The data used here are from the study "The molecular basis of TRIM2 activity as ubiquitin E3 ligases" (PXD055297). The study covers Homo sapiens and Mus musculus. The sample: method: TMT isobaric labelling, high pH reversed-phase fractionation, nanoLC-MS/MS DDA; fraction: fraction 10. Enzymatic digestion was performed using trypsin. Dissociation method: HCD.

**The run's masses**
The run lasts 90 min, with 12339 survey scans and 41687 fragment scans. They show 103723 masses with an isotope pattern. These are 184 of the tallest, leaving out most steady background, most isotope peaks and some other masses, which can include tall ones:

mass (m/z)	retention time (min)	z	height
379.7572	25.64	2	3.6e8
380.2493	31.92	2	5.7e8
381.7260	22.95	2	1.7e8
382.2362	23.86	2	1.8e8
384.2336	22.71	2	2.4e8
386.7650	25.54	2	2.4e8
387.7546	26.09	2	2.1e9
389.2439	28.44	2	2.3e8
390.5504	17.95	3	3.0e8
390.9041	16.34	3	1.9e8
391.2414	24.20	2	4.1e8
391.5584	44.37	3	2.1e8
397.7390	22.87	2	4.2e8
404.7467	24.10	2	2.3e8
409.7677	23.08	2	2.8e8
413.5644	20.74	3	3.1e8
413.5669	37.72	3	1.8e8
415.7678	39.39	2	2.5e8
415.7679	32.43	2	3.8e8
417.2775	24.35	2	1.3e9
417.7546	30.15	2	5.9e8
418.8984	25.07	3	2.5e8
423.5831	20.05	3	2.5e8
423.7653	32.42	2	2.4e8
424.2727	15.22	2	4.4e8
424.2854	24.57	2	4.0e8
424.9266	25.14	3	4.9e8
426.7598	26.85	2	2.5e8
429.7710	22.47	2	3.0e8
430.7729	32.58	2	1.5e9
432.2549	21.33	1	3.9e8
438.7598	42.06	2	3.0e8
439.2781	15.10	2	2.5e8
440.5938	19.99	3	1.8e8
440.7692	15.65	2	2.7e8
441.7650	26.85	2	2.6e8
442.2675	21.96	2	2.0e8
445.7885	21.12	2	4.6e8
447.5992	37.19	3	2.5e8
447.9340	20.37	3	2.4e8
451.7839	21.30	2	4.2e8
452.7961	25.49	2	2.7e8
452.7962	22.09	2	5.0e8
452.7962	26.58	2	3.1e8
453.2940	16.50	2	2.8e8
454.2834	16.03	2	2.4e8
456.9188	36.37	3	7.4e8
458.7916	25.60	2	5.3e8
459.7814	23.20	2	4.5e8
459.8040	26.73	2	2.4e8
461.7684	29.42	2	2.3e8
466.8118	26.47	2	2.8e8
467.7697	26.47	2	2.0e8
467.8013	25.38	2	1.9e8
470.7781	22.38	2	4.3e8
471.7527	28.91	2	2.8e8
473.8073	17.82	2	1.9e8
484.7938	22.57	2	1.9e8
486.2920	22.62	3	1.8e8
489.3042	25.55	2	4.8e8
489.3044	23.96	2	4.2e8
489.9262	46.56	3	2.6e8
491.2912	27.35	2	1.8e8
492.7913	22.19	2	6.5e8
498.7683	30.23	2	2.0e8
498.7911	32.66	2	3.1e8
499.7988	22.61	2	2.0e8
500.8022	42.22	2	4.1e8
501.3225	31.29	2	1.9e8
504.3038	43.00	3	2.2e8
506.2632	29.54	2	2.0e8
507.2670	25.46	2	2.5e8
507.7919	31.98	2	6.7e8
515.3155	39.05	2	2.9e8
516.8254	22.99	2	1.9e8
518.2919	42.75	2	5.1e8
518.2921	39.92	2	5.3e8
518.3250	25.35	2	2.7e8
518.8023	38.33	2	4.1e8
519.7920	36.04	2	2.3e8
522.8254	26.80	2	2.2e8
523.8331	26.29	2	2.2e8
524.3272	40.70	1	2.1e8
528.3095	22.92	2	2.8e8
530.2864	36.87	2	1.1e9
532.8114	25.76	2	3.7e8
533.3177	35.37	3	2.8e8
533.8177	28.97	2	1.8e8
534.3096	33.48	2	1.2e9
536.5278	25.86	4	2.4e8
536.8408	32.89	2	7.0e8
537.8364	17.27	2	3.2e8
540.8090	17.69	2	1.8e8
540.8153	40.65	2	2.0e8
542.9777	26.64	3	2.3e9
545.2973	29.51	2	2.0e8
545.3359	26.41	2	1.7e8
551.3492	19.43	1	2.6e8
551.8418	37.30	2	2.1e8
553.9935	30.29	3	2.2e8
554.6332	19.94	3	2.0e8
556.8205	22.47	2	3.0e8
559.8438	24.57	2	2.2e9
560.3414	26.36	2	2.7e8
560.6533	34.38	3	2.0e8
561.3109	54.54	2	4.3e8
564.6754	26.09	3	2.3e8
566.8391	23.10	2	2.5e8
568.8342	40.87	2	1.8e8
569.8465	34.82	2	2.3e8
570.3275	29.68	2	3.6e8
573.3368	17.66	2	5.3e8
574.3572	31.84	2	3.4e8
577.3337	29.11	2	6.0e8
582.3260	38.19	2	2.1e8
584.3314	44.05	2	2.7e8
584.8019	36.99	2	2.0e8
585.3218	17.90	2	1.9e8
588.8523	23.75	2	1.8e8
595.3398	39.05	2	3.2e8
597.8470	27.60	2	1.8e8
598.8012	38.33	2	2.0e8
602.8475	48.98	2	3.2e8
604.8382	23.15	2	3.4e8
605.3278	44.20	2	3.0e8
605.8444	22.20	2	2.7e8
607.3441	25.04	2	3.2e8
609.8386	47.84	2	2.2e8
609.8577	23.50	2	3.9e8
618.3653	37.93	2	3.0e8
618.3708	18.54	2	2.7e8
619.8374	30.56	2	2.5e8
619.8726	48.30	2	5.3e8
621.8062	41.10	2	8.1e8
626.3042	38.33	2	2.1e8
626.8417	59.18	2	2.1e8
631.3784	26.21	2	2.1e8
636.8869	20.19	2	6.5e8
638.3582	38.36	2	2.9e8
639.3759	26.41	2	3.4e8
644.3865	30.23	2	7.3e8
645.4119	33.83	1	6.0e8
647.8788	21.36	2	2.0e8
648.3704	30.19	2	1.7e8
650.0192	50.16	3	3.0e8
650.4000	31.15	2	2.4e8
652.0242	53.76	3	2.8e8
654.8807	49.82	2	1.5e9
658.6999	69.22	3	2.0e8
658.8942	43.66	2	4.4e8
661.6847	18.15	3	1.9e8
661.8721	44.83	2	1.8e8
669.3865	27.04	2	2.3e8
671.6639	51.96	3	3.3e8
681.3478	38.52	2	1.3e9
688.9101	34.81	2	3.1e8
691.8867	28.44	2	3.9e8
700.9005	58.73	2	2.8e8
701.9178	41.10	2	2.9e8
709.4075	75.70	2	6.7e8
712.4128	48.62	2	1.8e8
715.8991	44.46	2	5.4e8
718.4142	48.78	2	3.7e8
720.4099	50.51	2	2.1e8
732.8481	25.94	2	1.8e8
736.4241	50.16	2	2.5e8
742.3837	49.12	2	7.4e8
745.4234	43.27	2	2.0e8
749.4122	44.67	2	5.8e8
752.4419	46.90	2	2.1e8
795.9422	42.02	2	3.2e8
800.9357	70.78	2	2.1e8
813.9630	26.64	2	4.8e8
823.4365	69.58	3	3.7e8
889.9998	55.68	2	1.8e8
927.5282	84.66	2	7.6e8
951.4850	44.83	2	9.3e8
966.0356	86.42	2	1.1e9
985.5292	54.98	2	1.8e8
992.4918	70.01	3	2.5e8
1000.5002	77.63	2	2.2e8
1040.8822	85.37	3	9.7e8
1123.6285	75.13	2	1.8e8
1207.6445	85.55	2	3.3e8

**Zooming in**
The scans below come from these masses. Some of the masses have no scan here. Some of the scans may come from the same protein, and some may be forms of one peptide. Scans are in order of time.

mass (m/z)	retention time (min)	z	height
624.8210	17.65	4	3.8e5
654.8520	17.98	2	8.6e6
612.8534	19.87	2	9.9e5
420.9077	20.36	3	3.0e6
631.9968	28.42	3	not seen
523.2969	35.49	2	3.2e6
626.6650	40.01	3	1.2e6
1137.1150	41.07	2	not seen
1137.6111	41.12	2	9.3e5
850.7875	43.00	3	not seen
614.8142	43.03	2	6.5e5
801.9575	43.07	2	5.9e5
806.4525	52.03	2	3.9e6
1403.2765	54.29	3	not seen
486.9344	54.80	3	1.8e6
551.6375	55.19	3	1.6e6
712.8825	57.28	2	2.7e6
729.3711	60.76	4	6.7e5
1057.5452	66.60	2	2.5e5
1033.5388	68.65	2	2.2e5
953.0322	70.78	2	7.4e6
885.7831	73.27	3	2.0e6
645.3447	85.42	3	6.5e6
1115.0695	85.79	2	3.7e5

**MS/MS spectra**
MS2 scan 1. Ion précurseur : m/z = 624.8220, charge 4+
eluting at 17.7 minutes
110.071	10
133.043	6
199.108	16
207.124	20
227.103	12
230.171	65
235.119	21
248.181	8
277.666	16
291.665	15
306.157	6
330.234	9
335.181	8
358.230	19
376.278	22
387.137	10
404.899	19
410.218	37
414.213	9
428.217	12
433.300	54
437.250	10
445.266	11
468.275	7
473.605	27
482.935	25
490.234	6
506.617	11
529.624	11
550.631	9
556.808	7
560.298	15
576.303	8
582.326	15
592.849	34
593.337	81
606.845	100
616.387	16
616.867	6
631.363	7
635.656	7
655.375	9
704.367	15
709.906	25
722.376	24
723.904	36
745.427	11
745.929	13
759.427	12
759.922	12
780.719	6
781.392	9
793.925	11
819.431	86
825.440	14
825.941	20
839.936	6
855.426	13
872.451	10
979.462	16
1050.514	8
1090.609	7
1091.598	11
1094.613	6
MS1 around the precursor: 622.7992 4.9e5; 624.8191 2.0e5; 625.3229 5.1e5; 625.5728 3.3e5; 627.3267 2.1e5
Fragment matches:
ion	m/z
y1	376.28
y2	433.30
y3	593.34
y4	722.38
y5	819.43
y5++	410.22
y6	979.46
y6++	490.23
y7	1050.51
b1	358.23
b2	445.27
b3	582.33
b3++	291.67
b4++	335.18
b6	855.43
b6++	428.22
b7++	606.85
b7+++	404.90
b8++	655.38
b8+++	437.25
b9++	723.90
b9+++	482.94
b10++	759.43
b10+++	506.62
y3-NH3	576.30
y4-H2O	704.37
a1	330.23
internal PE-CO	199.11
internal PH-CO	207.12
internal PE	227.10
internal PH	235.12
internal PHA	306.16
internal C(+57.02)PE	387.14
internal SGEK(+229.16)	631.36
imm. H	110.07
imm. C(cam)	133.04
cleaved tag	230.17
b10++ M+1	759.92
Match: (+229.16)-QSHSGEK(+229.16)PHAC(+57.02)PEC(+57.02)GK(+229.16)
Est. probability: 0.99
Alternative assignments: none close

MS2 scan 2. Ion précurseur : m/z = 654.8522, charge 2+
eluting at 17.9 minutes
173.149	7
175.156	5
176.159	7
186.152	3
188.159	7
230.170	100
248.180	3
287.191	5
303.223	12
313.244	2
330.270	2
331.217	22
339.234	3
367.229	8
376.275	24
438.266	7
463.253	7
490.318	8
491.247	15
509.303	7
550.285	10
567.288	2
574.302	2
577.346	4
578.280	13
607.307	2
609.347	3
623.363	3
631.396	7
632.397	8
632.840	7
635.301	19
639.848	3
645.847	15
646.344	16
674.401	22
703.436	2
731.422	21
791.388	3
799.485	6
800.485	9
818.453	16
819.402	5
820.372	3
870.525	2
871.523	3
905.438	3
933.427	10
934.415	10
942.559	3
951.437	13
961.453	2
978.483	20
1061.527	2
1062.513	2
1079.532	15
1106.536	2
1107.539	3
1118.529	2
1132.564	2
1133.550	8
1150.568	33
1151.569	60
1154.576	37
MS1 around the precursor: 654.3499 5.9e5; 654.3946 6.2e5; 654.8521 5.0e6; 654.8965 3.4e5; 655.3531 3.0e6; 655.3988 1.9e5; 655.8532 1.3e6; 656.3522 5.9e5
Fragment matches:
ion	m/z
y1	376.28
y2	490.32
y3	577.35
y4	674.40
y5	731.42
y6	818.45
y7	978.48
b1	331.22
b2	491.25
b3	578.28
b4	635.30
b7	933.43
y7-NH3	961.45
a1	303.22
a2	463.25
a3	550.29
a4	607.31
a7	905.44
precursor-H2O++	645.85
precursor-NH3++	646.34
cleaved tag	230.17
Match: (+229.16)-TC(+57.02)SGPSNK(+229.16)
Est. probability: 0.99
Alternative assignments: none close

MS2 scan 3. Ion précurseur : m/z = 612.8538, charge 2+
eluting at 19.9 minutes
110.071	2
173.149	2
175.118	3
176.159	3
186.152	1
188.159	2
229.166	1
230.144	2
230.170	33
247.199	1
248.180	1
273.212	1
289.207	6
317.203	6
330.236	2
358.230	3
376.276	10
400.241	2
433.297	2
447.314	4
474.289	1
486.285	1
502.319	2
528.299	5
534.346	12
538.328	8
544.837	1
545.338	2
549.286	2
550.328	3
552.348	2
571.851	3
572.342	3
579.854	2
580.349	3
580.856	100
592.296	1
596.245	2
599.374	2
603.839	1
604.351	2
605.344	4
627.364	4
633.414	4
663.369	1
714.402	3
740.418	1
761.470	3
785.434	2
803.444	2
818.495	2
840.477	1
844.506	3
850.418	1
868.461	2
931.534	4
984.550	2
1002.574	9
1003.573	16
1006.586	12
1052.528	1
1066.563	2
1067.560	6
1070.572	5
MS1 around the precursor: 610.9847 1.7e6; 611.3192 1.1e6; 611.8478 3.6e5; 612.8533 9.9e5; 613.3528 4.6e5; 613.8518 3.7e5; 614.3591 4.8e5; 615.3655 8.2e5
Fragment matches:
ion	m/z
y1	376.28
y2	447.31
y3	534.35
y4	633.41
y5	761.47
b1	317.20
b3	592.30
y6-CH4SO	844.51
b2-CH4SO	400.24
b3-CH4SO	528.30
b4-CH4SO	627.36
b5-CH4SO	714.40
b6-CH4SO	785.43
a1	289.21
precursor-CH4SO++	580.86
cleaved tag	230.17
Match: (+229.16)-SM(+15.99)QVSAK(+229.16)
Est. probability: 0.90
Alternative assignments: none close

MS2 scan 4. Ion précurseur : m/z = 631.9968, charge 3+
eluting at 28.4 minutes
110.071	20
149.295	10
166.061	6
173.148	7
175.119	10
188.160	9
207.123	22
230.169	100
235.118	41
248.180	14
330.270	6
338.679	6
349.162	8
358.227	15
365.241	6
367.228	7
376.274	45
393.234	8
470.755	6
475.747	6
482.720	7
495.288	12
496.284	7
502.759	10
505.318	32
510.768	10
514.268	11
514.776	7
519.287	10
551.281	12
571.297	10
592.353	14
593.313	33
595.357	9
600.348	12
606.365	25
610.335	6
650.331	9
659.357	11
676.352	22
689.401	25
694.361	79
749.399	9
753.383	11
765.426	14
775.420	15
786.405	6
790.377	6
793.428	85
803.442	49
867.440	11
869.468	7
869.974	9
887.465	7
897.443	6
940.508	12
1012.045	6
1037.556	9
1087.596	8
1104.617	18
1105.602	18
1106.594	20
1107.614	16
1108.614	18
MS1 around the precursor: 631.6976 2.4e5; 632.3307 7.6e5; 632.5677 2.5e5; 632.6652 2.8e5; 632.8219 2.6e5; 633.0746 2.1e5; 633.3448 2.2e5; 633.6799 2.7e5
Fragment matches:
ion	m/z
y1	376.27
y2	505.32
y3	606.37
y5	867.44
y6++	502.76
y7++	551.28
b1	393.23
b3	593.31
b4	694.36
b5	793.43
b7++	514.27
b8++	571.30
y4-CH4SO	689.40
y5-CH4SO	803.44
y6-CH4SO	940.51
y6-CH4SO++	470.76
y7-CH4SO	1037.56
b4-H2O	676.35
b5-H2O	775.42
a1	365.24
internal PHN	349.16
imm. H	110.07
cleaved tag	230.17
Match: (+229.16)-YAETVPHNM(+15.99)TEK(+229.16)
Est. probability: 0.99
Alternative assignments: none close

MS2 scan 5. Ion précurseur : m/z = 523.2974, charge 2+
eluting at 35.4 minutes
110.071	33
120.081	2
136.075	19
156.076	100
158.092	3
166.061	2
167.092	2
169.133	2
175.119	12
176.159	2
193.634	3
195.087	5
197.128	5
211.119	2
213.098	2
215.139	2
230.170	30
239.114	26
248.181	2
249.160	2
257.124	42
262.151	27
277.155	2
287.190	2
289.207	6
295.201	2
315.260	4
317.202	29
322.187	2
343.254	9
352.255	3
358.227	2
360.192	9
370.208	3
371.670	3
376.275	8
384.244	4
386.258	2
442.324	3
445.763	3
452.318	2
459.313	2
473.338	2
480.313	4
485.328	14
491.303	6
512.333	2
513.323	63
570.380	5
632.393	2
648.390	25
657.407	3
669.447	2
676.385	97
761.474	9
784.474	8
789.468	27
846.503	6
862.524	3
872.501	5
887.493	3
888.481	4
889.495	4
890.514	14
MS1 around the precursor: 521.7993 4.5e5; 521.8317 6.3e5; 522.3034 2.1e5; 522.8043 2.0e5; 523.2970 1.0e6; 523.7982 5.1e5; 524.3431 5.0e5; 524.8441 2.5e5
Fragment matches:
ion	m/z
y1	156.08
y2	257.12
y3	370.21
b1	317.20
b3	513.32
b4	676.39
b5	789.47
b6	890.51
y2-H2O	239.11
b6-H2O	872.50
a1	289.21
a2	386.26
a3	485.33
a4	648.39
a5	761.47
a6	862.52
internal PV-CO	169.13
internal PV	197.13
internal IT	215.14
internal YI-CO	249.16
internal YI	277.16
internal PVY	360.19
imm. H	110.07
imm. Y	136.08
cleaved tag	230.17
Match: (+229.16)-SPVYITH
Est. probability: 0.90
Alternative assignments: none close

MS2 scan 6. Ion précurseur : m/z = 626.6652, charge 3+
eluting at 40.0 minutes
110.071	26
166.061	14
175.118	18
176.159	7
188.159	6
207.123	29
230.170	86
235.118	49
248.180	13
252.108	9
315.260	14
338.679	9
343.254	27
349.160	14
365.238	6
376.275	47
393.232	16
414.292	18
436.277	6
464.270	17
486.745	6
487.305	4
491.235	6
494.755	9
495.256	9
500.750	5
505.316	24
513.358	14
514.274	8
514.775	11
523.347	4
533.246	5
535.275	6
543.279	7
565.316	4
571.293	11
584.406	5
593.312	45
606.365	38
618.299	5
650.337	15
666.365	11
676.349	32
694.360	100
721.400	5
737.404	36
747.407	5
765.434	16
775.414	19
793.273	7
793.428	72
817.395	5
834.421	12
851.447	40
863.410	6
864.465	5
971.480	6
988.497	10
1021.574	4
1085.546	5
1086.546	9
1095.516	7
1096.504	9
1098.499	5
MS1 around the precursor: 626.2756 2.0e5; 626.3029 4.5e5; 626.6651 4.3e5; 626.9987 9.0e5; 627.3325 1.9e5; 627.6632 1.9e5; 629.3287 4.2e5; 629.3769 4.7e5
Against scan 4, this peptide measures about 15.99 Da lighter. Shared peaks include that scan's b3, b4, b5, b7++, b8++, y1, y2 and y3. Shifted by that mass, divided by the ion's charge: that scan's y5 to 851.45, y6++ to 494.76, y7++ to 543.28.
Fragment matches:
ion	m/z
y1	376.28
y2	505.32
y3	606.37
y4	737.40
y5	851.45
y6	988.50
y6++	494.76
y7	1085.55
y7++	543.28
b1	393.23
b2	464.27
b3	593.31
b4	694.36
b5	793.43
b7++	514.27
b8++	571.29
y2-H2O	487.31
y5-NH3	834.42
y6-NH3	971.48
b4-H2O	676.35
b5-H2O	775.41
a1	365.24
a2	436.28
a3	565.32
a4	666.37
a5	765.43
internal PH-CO	207.12
internal PH	235.12
internal HN	252.11
internal PHN	349.16
imm. H	110.07
cleaved tag	230.17
y6++ M+1	495.26
Match: (+229.16)-YAETVPHNMTEK(+229.16)
Est. probability: 0.99
Alternative assignments: none close

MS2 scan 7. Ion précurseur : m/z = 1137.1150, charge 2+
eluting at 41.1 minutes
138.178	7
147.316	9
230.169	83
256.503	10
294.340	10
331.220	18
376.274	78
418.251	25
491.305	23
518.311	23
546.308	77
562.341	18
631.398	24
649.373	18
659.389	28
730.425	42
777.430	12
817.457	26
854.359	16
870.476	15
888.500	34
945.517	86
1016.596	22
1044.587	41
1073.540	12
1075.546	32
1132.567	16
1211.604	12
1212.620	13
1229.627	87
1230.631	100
Fragment matches:
ion	m/z
y1	376.27
y2	491.31
y3	562.34
y4	649.37
y5	777.43
y9	1075.55
y10	1132.57
y11	1229.63
b1	331.22
b2	418.25
b3	546.31
b4	659.39
b5	730.43
b6	817.46
b7	888.50
b8	945.52
b9	1044.59
y11-H2O	1211.60
y11-NH3	1212.62
b7-H2O	870.48
a3	518.31
a4	631.40
a9	1016.60
cleaved tag	230.17
y11 M+1	1230.63
Match: (+229.16)-TSQIASAGVPGPGGSQSADK(+229.16)
Est. probability: 0.99
Alternative assignments: none close

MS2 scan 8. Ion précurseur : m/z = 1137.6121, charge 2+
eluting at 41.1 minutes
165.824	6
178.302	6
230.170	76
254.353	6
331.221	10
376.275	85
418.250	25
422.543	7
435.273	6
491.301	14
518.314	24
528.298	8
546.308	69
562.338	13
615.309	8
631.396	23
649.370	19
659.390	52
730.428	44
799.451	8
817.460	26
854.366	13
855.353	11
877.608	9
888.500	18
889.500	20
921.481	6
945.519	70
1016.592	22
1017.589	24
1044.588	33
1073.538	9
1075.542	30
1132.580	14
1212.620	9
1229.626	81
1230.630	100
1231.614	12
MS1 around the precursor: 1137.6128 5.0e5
Fragment matches:
ion	m/z
y1	376.28
y2	491.30
y3	562.34
y4	649.37
y7	921.48
y10	1132.58
y11	1229.63
b1	331.22
b2	418.25
b3	546.31
b4	659.39
b5	730.43
b6	817.46
b7	888.50
b8	945.52
b9	1044.59
b3-H2O	528.30
b6-H2O	799.45
a3	518.31
a4	631.40
a9	1016.59
cleaved tag	230.17
b7 M+1	889.50
a9 M+1	1017.59
y11 M+1	1230.63
Match: (+229.16)-TSQIASAGVPGPGGSQSADK(+229.16) selected as M+1
Est. probability: 0.99
Alternative assignments: none close

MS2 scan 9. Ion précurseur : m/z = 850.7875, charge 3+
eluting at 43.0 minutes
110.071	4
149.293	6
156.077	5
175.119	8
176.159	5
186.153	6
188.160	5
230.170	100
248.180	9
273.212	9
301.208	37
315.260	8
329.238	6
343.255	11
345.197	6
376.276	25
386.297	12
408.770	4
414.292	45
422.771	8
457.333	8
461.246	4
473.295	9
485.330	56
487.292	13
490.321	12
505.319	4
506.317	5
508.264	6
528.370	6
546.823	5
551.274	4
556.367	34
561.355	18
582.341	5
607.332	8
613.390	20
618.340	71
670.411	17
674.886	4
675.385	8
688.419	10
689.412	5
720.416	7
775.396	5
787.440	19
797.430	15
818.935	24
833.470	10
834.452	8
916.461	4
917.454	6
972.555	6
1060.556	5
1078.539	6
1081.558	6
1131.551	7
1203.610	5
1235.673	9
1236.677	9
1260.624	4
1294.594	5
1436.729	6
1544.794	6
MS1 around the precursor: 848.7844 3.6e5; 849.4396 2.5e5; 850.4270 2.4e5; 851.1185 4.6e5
Fragment matches: none made
Match: none found

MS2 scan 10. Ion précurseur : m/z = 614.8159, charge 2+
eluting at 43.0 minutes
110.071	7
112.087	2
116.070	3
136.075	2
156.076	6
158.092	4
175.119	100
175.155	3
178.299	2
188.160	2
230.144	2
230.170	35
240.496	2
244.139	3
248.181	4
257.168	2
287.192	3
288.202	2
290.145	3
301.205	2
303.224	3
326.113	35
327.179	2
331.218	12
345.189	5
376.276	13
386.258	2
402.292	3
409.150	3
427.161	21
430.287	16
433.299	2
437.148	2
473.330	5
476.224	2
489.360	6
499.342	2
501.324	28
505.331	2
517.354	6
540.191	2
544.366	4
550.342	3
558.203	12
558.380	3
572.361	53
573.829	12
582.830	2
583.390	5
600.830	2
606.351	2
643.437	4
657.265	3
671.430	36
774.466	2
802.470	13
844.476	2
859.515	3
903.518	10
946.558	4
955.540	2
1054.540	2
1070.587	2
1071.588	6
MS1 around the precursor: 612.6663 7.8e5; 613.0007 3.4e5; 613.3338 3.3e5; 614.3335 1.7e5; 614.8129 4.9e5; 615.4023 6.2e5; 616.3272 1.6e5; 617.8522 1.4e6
Fragment matches:
ion	m/z
y1	175.12
y2	326.11
y3	427.16
y4	558.20
y5	657.27
b1	331.22
b2	430.29
b3	501.32
b4	572.36
b5	671.43
b6	802.47
b7	903.52
y1-NH3	158.09
y3-H2O	409.15
y4-H2O	540.19
a1	303.22
a2	402.29
a3	473.33
a4	544.37
a5	643.44
imm. R-NH3	112.09
cleaved tag	230.17
Match: (+229.16)-TVAAVMTC(+47.98)R
Est. probability: 0.90
Alternative assignments: none close

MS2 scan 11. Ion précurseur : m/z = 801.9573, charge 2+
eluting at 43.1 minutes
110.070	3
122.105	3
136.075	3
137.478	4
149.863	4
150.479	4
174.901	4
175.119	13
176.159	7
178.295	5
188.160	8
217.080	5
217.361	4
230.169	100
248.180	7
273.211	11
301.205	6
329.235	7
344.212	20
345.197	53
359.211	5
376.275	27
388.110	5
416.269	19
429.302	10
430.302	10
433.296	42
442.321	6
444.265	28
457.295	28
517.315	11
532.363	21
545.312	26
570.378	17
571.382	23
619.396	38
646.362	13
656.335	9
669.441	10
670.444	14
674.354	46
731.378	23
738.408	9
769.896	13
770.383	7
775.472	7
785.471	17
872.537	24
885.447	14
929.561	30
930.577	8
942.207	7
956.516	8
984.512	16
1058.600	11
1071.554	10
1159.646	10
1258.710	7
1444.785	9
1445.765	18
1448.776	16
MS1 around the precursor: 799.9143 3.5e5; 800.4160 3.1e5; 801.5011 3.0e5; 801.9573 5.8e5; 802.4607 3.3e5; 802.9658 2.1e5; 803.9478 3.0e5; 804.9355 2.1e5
Fragment matches:
ion	m/z
y1	376.28
y2	433.30
y3	532.36
y4	619.40
y7	872.54
y8	929.56
y9	1058.60
y10	1159.65
y11	1258.71
b1	345.20
b2	444.27
b3	545.31
b4	674.35
b5	731.38
b7	885.45
b8	984.51
b9	1071.55
b4-H2O	656.34
a2	416.27
a3	517.32
a4	646.36
a8	956.52
cleaved tag	230.17
Match: (+229.16)-DVTEGPGVSVGK(+229.16)
Est. probability: 0.99
Alternative assignments: none close

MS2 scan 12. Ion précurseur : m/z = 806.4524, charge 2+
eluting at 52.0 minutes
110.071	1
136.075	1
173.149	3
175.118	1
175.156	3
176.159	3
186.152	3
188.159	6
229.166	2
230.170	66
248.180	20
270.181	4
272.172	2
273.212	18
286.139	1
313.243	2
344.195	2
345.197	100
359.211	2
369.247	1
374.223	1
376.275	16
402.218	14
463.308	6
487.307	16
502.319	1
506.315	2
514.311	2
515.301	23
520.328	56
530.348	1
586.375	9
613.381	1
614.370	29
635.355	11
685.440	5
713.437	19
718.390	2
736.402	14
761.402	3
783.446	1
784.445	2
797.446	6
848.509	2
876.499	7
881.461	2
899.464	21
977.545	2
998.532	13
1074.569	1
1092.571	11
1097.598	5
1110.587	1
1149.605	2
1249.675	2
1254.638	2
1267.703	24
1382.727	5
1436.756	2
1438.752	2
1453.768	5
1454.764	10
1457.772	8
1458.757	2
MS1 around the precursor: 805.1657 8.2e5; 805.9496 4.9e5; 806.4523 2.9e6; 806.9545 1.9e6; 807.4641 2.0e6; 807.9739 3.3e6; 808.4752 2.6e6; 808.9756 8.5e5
Fragment matches:
ion	m/z
y1	376.28
y2	463.31
y3	520.33
y4	635.36
y5	736.40
y6	899.46
y7	998.53
y8	1097.60
y10	1267.70
b1	345.20
b2	402.22
b3	515.30
b4	614.37
b5	713.44
b6	876.50
b7	977.55
b8	1092.57
b9	1149.61
y3-H2O	502.32
y5-H2O	718.39
y6-H2O	881.46
b8-H2O	1074.57
a2	374.22
a3	487.31
a4	586.38
a5	685.44
a6	848.51
precursor-H2O++	797.45
internal GIV	270.18
internal GIVV	369.25
imm. Y	136.08
cleaved tag	230.17
Match: (+229.16)-N(+0.98)GIVVYTDGSK(+229.16)
Est. probability: 0.99
Alternative assignments: none close

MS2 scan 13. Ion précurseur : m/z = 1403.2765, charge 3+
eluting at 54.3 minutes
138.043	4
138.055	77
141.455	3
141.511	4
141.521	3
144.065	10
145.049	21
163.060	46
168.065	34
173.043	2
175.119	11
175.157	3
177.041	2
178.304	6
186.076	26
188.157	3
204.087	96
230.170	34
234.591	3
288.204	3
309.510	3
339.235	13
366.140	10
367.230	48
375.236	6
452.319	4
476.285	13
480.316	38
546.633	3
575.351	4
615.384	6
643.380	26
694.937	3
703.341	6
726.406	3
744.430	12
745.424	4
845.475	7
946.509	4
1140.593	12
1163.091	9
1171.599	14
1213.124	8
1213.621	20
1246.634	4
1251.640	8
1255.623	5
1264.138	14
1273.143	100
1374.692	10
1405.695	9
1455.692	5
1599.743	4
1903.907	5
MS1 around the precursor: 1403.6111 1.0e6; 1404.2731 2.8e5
Fragment matches:
ion	m/z
y1	175.12
y2	288.20
y3	375.24
y4	476.29
y5	575.35
b1	367.23
b2	480.32
b3	643.38
b4	744.43
b5	845.48
b6	946.51
b11	1405.70
b11++	703.34
b4-H2O	726.41
b9-H2O	1171.60
a1	339.24
a2	452.32
a3	615.38
HexNAc fragment oxonium	138.06
HexNAc fragment oxonium	144.07
HexNAc-2H2O oxonium	168.07
HexNAc-H2O oxonium	186.08
HexNAc oxonium	204.09
HexHexNAc oxonium	366.14
Y1++	1273.14
Y2++	1374.69
Y3++	1455.69
cleaved tag	230.17
Match: (+229.16)-HLYTTTGGETDFTN(+1864.63)VTSLR selected as M+1
Est. probability: 0.90
Alternative assignments: none close

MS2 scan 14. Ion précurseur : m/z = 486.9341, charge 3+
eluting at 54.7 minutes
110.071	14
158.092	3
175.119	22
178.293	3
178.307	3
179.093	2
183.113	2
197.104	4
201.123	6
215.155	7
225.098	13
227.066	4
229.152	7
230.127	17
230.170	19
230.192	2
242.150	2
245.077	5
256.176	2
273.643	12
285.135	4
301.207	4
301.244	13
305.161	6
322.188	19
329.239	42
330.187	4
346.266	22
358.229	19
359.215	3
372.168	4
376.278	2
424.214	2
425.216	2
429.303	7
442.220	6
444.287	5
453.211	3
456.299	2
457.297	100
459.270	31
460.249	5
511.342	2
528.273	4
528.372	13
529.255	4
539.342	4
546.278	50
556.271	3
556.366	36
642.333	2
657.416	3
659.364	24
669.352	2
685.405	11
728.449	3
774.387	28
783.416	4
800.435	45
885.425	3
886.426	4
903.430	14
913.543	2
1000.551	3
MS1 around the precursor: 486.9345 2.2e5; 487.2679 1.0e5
Fragment matches:
ion	m/z
y1	175.12
y2	322.19
y3++	230.13
y4	546.28
y4++	273.64
y5	659.36
y5++	330.19
y6	774.39
y7	903.43
b1	329.24
b2	457.30
b3	556.37
b4	685.41
b5	800.44
b7	1000.55
y1-NH3	158.09
y2-NH3	305.16
y3-NH3	442.22
y4-H2O	528.27
y4-NH3	529.26
y5-NH3	642.33
y7-H2O	885.43
b3-NH3	539.34
b5-NH3	783.42
a1	301.24
a2	429.30
a3	528.37
a4	657.42
internal LS-H2O	183.11
internal SH-CO	197.10
internal LS	201.12
internal SH	225.10
internal ED-H2O	227.07
internal ED	245.08
internal HF	285.14
internal SHF	372.17
internal DLSH	453.21
imm. H	110.07
cleaved tag	230.17
Match: (+229.16)-VQVEDLSHFR
Est. probability: 0.99
Alternative assignments: none close

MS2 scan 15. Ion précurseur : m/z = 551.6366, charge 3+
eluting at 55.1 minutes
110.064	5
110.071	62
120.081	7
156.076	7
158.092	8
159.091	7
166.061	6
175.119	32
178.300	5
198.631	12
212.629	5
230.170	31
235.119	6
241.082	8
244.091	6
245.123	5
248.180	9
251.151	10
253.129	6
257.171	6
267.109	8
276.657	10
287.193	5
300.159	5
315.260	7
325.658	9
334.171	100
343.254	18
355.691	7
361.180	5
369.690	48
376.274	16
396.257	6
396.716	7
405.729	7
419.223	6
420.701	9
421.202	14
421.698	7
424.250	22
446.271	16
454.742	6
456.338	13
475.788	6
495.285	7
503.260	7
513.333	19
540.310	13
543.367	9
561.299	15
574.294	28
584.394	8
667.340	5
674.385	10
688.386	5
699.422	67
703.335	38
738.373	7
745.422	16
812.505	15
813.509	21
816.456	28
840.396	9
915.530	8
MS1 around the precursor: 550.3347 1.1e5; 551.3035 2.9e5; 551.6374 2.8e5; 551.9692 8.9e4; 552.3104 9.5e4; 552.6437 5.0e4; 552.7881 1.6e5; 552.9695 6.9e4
Fragment matches:
ion	m/z
y1	175.12
y4	446.27
y5	561.30
y6	674.39
y7	745.42
y8	816.46
y9	915.53
b1	287.19
b2	424.25
b2++	212.63
b3++	276.66
b4	667.34
b4++	334.17
b5	738.37
b5++	369.69
b6++	419.22
b7++	454.74
y1-NH3	158.09
y2-NH3	245.12
b4-NH3++	325.66
b5-NH3++	361.18
a2	396.26
internal QD	244.09
imm. H	110.07
cleaved tag	230.17
Match: (+229.16)-GHQDAVAALDALSR
Est. probability: 0.99
Alternative assignments: none close

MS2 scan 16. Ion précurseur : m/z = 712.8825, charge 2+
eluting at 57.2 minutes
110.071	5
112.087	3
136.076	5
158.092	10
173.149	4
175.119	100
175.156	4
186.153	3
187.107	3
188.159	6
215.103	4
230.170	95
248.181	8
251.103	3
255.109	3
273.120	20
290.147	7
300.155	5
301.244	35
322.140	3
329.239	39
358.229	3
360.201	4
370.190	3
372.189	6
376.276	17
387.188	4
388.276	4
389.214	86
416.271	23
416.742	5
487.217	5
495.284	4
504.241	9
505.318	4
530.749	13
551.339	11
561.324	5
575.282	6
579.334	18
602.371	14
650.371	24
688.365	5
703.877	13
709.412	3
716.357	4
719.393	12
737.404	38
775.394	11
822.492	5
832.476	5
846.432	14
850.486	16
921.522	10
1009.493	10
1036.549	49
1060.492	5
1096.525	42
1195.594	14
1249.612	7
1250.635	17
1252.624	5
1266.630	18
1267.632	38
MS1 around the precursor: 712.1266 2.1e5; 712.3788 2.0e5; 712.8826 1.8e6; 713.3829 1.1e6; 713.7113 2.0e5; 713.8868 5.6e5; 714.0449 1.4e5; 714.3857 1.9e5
Fragment matches:
ion	m/z
y1	175.12
y2	290.15
y3	389.21
y4	504.24
y5	575.28
y6	688.37
y7	775.39
y8	846.43
y9	1009.49
y10	1096.53
b1	329.24
b2	416.27
b3	579.33
b4	650.37
b5	737.40
b6	850.49
b7	921.52
b8	1036.55
y1-NH3	158.09
y2-NH3	273.12
y3-NH3	372.19
y4-NH3	487.22
b3-H2O	561.32
b5-H2O	719.39
b6-H2O	832.48
a1	301.24
a2	388.28
a3	551.34
a5	709.41
a6	822.49
precursor-H2O++	703.88
internal DV-CO	187.11
internal DV	215.10
internal SY	251.10
internal LAD	300.16
internal SYA	322.14
internal SLAD	387.19
imm. R-NH3	112.09
imm. Y	136.08
cleaved tag	230.17
Match: (+229.16)-VSYASLADVDR
Est. probability: 0.99
Alternative assignments: none close

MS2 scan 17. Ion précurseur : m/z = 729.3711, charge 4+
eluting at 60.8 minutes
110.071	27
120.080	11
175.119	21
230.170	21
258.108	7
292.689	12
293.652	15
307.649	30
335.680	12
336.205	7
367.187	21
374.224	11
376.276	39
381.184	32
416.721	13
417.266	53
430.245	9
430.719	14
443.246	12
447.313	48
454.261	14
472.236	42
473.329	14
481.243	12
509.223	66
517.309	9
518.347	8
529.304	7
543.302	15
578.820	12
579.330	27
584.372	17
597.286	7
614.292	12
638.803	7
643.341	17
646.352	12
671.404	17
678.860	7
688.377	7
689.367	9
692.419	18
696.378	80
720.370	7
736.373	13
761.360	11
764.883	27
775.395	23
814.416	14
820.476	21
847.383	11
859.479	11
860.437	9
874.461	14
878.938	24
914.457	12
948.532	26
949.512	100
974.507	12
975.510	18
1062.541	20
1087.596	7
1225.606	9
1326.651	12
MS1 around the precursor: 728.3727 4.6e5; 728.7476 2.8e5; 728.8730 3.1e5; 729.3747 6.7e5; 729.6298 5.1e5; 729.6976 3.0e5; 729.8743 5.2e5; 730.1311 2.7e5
Fragment matches:
ion	m/z
y1	376.28
y2	447.31
y3	584.37
y3++	292.69
y4	671.40
y4++	336.21
y6	859.48
y6++	430.25
y7	974.51
y8	1087.60
b3	579.33
b4	692.42
b5	820.48
b6	948.53
b7++	543.30
b8++	578.82
b9++	643.34
b10++	678.86
b11++	736.37
b12++	764.88
b13++	814.42
b14++	878.94
b15++	914.46
imm. H	110.07
cleaved tag	230.17
Match: (+229.16)-YSVLQQHAEADGVEALDSTSHAK(+229.16)
Est. probability: 0.90
Alternative assignments: none close

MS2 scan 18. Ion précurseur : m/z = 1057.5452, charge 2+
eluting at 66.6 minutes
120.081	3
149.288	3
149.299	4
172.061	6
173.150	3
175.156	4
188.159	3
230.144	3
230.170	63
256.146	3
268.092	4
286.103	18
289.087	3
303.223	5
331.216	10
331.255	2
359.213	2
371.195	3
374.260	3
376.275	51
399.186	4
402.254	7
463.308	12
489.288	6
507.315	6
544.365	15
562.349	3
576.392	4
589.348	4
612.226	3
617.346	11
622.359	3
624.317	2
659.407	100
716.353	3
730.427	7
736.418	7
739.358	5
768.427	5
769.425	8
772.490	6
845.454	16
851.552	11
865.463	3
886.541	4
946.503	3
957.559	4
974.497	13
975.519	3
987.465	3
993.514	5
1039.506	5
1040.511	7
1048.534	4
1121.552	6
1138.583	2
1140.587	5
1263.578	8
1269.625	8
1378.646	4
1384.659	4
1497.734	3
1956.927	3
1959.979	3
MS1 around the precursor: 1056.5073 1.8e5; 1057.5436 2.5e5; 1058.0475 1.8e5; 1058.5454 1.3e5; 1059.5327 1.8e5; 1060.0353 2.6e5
Fragment matches:
ion	m/z
y1	376.28
y2	463.31
y3	576.39
y4	736.42
y5	865.46
y6	993.51
y7	1140.59
y8	1269.63
y9	1384.66
y10	1497.73
b1	331.22
b2	402.25
b3	489.29
b4	617.35
b5	730.43
b6	845.45
b7	974.50
b8	1121.55
b10	1378.65
y6-H2O	975.52
a1	303.22
a2	374.26
a4	589.35
a7	946.50
precursor-H2O++	1048.53
imm. F	120.08
cleaved tag	230.17
Match: (+229.16)-TASQLDEFQEC(+57.02)LSK(+229.16)
Est. probability: 0.99
Alternative assignments: none close

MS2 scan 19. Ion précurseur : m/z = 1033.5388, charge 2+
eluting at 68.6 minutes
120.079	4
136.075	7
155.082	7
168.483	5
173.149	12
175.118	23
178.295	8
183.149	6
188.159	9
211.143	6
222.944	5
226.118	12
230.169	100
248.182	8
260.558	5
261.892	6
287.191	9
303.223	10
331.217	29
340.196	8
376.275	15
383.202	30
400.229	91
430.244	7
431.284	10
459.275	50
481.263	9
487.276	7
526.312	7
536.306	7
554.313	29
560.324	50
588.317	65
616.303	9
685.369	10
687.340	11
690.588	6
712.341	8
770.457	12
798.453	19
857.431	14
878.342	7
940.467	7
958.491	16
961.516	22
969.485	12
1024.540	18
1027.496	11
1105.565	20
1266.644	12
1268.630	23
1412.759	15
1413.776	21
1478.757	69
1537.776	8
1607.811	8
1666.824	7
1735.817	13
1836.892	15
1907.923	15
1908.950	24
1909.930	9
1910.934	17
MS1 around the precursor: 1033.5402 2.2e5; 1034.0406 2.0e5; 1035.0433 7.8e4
Fragment matches:
ion	m/z
y1	175.12
y4	400.23
y6	616.30
y7	687.34
y10	958.49
y11	1105.57
y12	1268.63
y14	1478.76
y15	1607.81
b1	331.22
b2	459.28
b3	588.32
b4	685.37
b5	798.45
b6	961.52
b9	1266.64
y4-NH3	383.20
a1	303.22
a2	431.28
a3	560.32
a5	770.46
precursor-H2O++	1024.54
internal PG	155.08
internal PI-CO	183.15
internal PI	211.14
internal PGA	226.12
imm. F	120.08
imm. Y	136.08
cleaved tag	230.17
Match: (+229.16)-TQEPIYFTGLASEPGAR
Est. probability: 0.99
Alternative assignments: none close

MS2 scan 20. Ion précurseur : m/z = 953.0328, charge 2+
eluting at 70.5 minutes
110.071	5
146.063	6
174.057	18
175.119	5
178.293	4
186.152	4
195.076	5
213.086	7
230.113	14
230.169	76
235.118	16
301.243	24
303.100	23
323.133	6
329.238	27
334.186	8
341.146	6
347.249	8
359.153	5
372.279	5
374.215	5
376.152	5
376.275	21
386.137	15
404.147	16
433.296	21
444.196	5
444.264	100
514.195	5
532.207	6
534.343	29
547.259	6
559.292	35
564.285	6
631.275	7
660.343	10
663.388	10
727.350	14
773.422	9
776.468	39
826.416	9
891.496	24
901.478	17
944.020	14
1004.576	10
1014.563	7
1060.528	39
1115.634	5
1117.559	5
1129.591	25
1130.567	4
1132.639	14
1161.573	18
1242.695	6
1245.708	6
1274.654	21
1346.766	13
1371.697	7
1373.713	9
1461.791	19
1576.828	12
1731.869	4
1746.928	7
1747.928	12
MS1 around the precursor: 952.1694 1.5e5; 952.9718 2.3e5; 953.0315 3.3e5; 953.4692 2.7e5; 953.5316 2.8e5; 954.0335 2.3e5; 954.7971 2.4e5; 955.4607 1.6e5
Fragment matches:
ion	m/z
y1	376.28
y2	433.30
y3	534.34
y4	663.39
y5	776.47
y6	891.50
y7	1004.58
y8	1132.64
y9	1245.71
y10	1346.77
y11	1461.79
y12	1576.83
b1	329.24
b2	444.26
b3	559.29
b4	660.34
b5	773.42
b6	901.48
b7	1014.56
b8	1129.59
b10	1371.70
a1	301.24
precursor-H2O++	944.02
cleaved tag	230.17
Match: (+229.16)-VN(+0.98)DTIQIDLETGK(+229.16)
Est. probability: 0.99
Alternative assignments: none close

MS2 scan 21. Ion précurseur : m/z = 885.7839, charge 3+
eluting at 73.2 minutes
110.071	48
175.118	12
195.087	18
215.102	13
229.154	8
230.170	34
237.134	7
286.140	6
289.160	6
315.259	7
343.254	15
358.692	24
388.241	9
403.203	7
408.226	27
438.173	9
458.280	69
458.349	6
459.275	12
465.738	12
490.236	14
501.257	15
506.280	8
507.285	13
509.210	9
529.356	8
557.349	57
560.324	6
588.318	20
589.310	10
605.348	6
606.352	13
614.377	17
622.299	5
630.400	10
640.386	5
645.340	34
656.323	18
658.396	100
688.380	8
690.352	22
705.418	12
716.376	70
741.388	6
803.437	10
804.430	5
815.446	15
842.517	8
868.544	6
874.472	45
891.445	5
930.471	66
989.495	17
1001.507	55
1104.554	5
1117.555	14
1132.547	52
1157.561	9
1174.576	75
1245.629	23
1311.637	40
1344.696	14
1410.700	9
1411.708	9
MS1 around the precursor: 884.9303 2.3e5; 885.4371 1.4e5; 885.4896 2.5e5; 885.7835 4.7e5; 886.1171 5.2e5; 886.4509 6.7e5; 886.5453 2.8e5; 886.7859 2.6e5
Fragment matches:
ion	m/z
y1	175.12
y3	289.16
y4	403.20
y5	490.24
y6	589.31
y7	690.35
y8	803.44
y9	874.47
y10	989.50
y11	1117.56
y12	1174.58
y13	1311.64
y13++	656.32
y14	1410.70
b2	388.24
b3	459.28
b4	588.32
b5	645.34
b6	716.38
b7	815.45
b8	930.47
b9	1001.51
b10	1132.55
b11	1245.63
b12	1344.70
b13++	741.39
b16++	891.45
y12-NH3	1157.56
a4	560.32
a6	688.38
a10	1104.55
internal HG	195.09
internal VD	215.10
internal VH	237.13
internal AVD	286.14
internal HGQD	438.17
imm. H	110.07
cleaved tag	230.17
y14 M+1	1411.71
Match: (+229.16)-GTAEGAVDAMLVHGQDAITVSNGGR
Est. probability: 0.99
Alternative assignments: none close

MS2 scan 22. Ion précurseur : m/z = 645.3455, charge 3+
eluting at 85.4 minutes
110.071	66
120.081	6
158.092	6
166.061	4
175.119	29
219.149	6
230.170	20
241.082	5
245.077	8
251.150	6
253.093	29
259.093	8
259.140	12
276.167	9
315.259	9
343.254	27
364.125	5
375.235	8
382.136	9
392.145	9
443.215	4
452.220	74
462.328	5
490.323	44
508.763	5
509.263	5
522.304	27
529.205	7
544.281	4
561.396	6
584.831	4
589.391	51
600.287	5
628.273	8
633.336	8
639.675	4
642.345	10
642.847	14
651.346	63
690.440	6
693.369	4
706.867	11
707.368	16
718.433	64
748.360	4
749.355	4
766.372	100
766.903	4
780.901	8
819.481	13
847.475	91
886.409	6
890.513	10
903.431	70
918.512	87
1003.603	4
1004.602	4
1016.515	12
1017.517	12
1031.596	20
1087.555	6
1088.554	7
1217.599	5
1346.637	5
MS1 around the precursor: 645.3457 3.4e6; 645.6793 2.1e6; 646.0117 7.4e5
Fragment matches:
ion	m/z
y1	175.12
y2	276.17
y3	375.24
y4	522.30
y5	651.35
y6	766.37
y7	903.43
y7++	452.22
y8	1016.52
y8++	508.76
y9	1087.56
y9++	544.28
b1	343.25
b2	490.32
b3	589.39
b4	718.43
b5	847.48
b6	918.51
b7	1031.60
b8++	584.83
b9++	642.35
b10++	706.87
y1-NH3	158.09
y2-NH3	259.14
y5-H2O	633.34
y6-H2O	748.36
y7-NH3	886.41
y7-H2O++	443.22
y10-NH3++	600.29
a1	315.26
a2	462.33
a3	561.40
a4	690.44
a5	819.48
a6	890.51
a7	1003.60
precursor-NH3+++	639.68
internal EE-H2O	241.08
internal DE	245.08
internal IH	251.15
internal HD	253.09
internal EE	259.09
internal HDE-H2O	364.13
internal HDE	382.14
internal DEF	392.15
internal HDEF	529.21
imm. H	110.07
imm. F	120.08
cleaved tag	230.17
y8++ M+1	509.26
b9++ M+1	642.85
b10++ M+1	707.37
a7 M+1	1004.60
y8 M+1	1017.52
y9 M+1	1088.55
Match: (+229.16)-LFVEEAIHDEFVTR
Est. probability: 0.99
Alternative assignments: none close

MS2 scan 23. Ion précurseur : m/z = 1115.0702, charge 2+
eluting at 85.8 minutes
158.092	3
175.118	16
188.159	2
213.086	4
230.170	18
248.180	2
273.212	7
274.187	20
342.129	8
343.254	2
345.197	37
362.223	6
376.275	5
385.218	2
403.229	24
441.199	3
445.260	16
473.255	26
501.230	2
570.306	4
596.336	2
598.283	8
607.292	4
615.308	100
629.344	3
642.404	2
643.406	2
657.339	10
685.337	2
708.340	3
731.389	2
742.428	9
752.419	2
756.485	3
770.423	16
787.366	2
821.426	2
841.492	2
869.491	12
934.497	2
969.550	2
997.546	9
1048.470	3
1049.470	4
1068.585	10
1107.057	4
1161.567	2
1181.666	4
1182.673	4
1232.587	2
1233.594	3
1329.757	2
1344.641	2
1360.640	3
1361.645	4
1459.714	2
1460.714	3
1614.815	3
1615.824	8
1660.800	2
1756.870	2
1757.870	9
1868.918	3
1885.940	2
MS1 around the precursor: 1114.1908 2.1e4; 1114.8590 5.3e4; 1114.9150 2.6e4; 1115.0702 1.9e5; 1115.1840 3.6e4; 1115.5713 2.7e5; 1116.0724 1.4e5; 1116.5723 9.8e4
Fragment matches:
ion	m/z
y1	175.12
y2	274.19
y3	403.23
y5	615.31
y9	1048.47
y11	1232.59
y12	1360.64
y13	1459.71
y16	1756.87
b1	345.20
b2	473.26
b3	570.31
b4	657.34
b5	770.42
b6	869.49
b7	997.55
b8	1068.59
b9	1181.67
b13	1614.82
y1-NH3	158.09
y3-H2O	385.22
y4-NH3	501.23
y5-NH3	598.28
b5-H2O	752.42
a2	445.26
a4	629.34
a5	742.43
a6	841.49
a7	969.55
internal DP	213.09
internal PDE	342.13
internal PDEV	441.20
internal PSLVQA	596.34
cleaved tag	230.17
y9 M+1	1049.47
b9 M+1	1182.67
y11 M+1	1233.59
y12 M+1	1361.65
Match: (+229.16)-DQPSLVQAIFNGDPDEVR
Est. probability: 0.99
Alternative assignments: none close

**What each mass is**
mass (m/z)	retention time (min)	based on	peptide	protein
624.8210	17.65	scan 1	(+229.16)-QSHSGEK(+229.16)PHAC(+57.02)PEC(+57.02)GK(+229.16)	Zfp444
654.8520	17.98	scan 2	(+229.16)-TC(+57.02)SGPSNK(+229.16)	Creld2
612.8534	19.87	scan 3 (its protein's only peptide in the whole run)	(+229.16)-SM(+15.99)QVSAK(+229.16)	Gpc6 (rests on one peptide)
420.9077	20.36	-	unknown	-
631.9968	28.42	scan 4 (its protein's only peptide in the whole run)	(+229.16)-YAETVPHNM(+15.99)TEK(+229.16)	Gtf2h1 (rests on one peptide)
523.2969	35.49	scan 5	(+229.16)-SPVYITH	gag-pol
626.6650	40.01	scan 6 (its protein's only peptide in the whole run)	(+229.16)-YAETVPHNMTEK(+229.16)	Gtf2h1 (rests on one peptide)
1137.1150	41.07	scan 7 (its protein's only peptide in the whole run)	(+229.16)-TSQIASAGVPGPGGSQSADK(+229.16)	Tmem145 (rests on one peptide)
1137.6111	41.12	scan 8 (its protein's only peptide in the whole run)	(+229.16)-TSQIASAGVPGPGGSQSADK(+229.16) selected as M+1	Tmem145 (rests on one peptide)
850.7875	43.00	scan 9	unknown	-
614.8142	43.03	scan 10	(+229.16)-TVAAVMTC(+47.98)R	Emc1
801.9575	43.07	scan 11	(+229.16)-DVTEGPGVSVGK(+229.16)	Zfp444
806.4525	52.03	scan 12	(+229.16)-N(+0.98)GIVVYTDGSK(+229.16)	gag-pol
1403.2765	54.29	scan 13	(+229.16)-HLYTTTGGETDFTN(+1864.63)VTSLR selected as M+1	Sort1
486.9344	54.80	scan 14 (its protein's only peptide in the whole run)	(+229.16)-VQVEDLSHFR	Nsun4 (rests on one peptide)
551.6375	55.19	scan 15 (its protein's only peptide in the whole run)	(+229.16)-GHQDAVAALDALSR	Rrp9 (rests on one peptide)
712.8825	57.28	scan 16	(+229.16)-VSYASLADVDR	Aldh1l2
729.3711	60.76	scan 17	(+229.16)-YSVLQQHAEADGVEALDSTSHAK(+229.16)	Sort1
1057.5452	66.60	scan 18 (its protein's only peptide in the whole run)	(+229.16)-TASQLDEFQEC(+57.02)LSK(+229.16)	Cop1 (rests on one peptide)
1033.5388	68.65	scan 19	(+229.16)-TQEPIYFTGLASEPGAR	Sort1
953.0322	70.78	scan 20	(+229.16)-VN(+0.98)DTIQIDLETGK(+229.16)	Rps4x
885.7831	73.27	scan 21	(+229.16)-GTAEGAVDAMLVHGQDAITVSNGGR	Emc1
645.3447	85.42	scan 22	(+229.16)-LFVEEAIHDEFVTR	Aldh1l2
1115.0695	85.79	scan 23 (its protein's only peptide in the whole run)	(+229.16)-DQPSLVQAIFNGDPDEVR	Ankrd28 (rests on one peptide)

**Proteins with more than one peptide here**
- Scans 1 and 11: 2 peptides of Zinc finger protein 444 (Zfp444, Q3TDV8). These scans cover residues 121-132 and 206-221 of its 331 residues.
- Scans 5 and 12: 2 peptides of Putative gag-pol protein (gag-pol, A0A346I7J8). These scans cover residues 628-638 and 723-729 of its 1067 residues.
- Scans 10 and 21: 2 peptides of ER membrane protein complex subunit 1 (Emc1, Q8C7X2). These scans cover residues 82-106 and 332-340 of its 997 residues.
- Scans 13, 17 and 19: 3 peptides of Sortilin (Sort1, Q6PHU5). These scans cover residues 391-409, 561-577 and 790-812 of its 825 residues.
- Scans 16 and 22: 2 peptides of Mitochondrial 10-formyltetrahydrofolate dehydrogenase (Aldh1l2, Q8K009). These scans cover residues 474-484 and 734-747 of its 923 residues.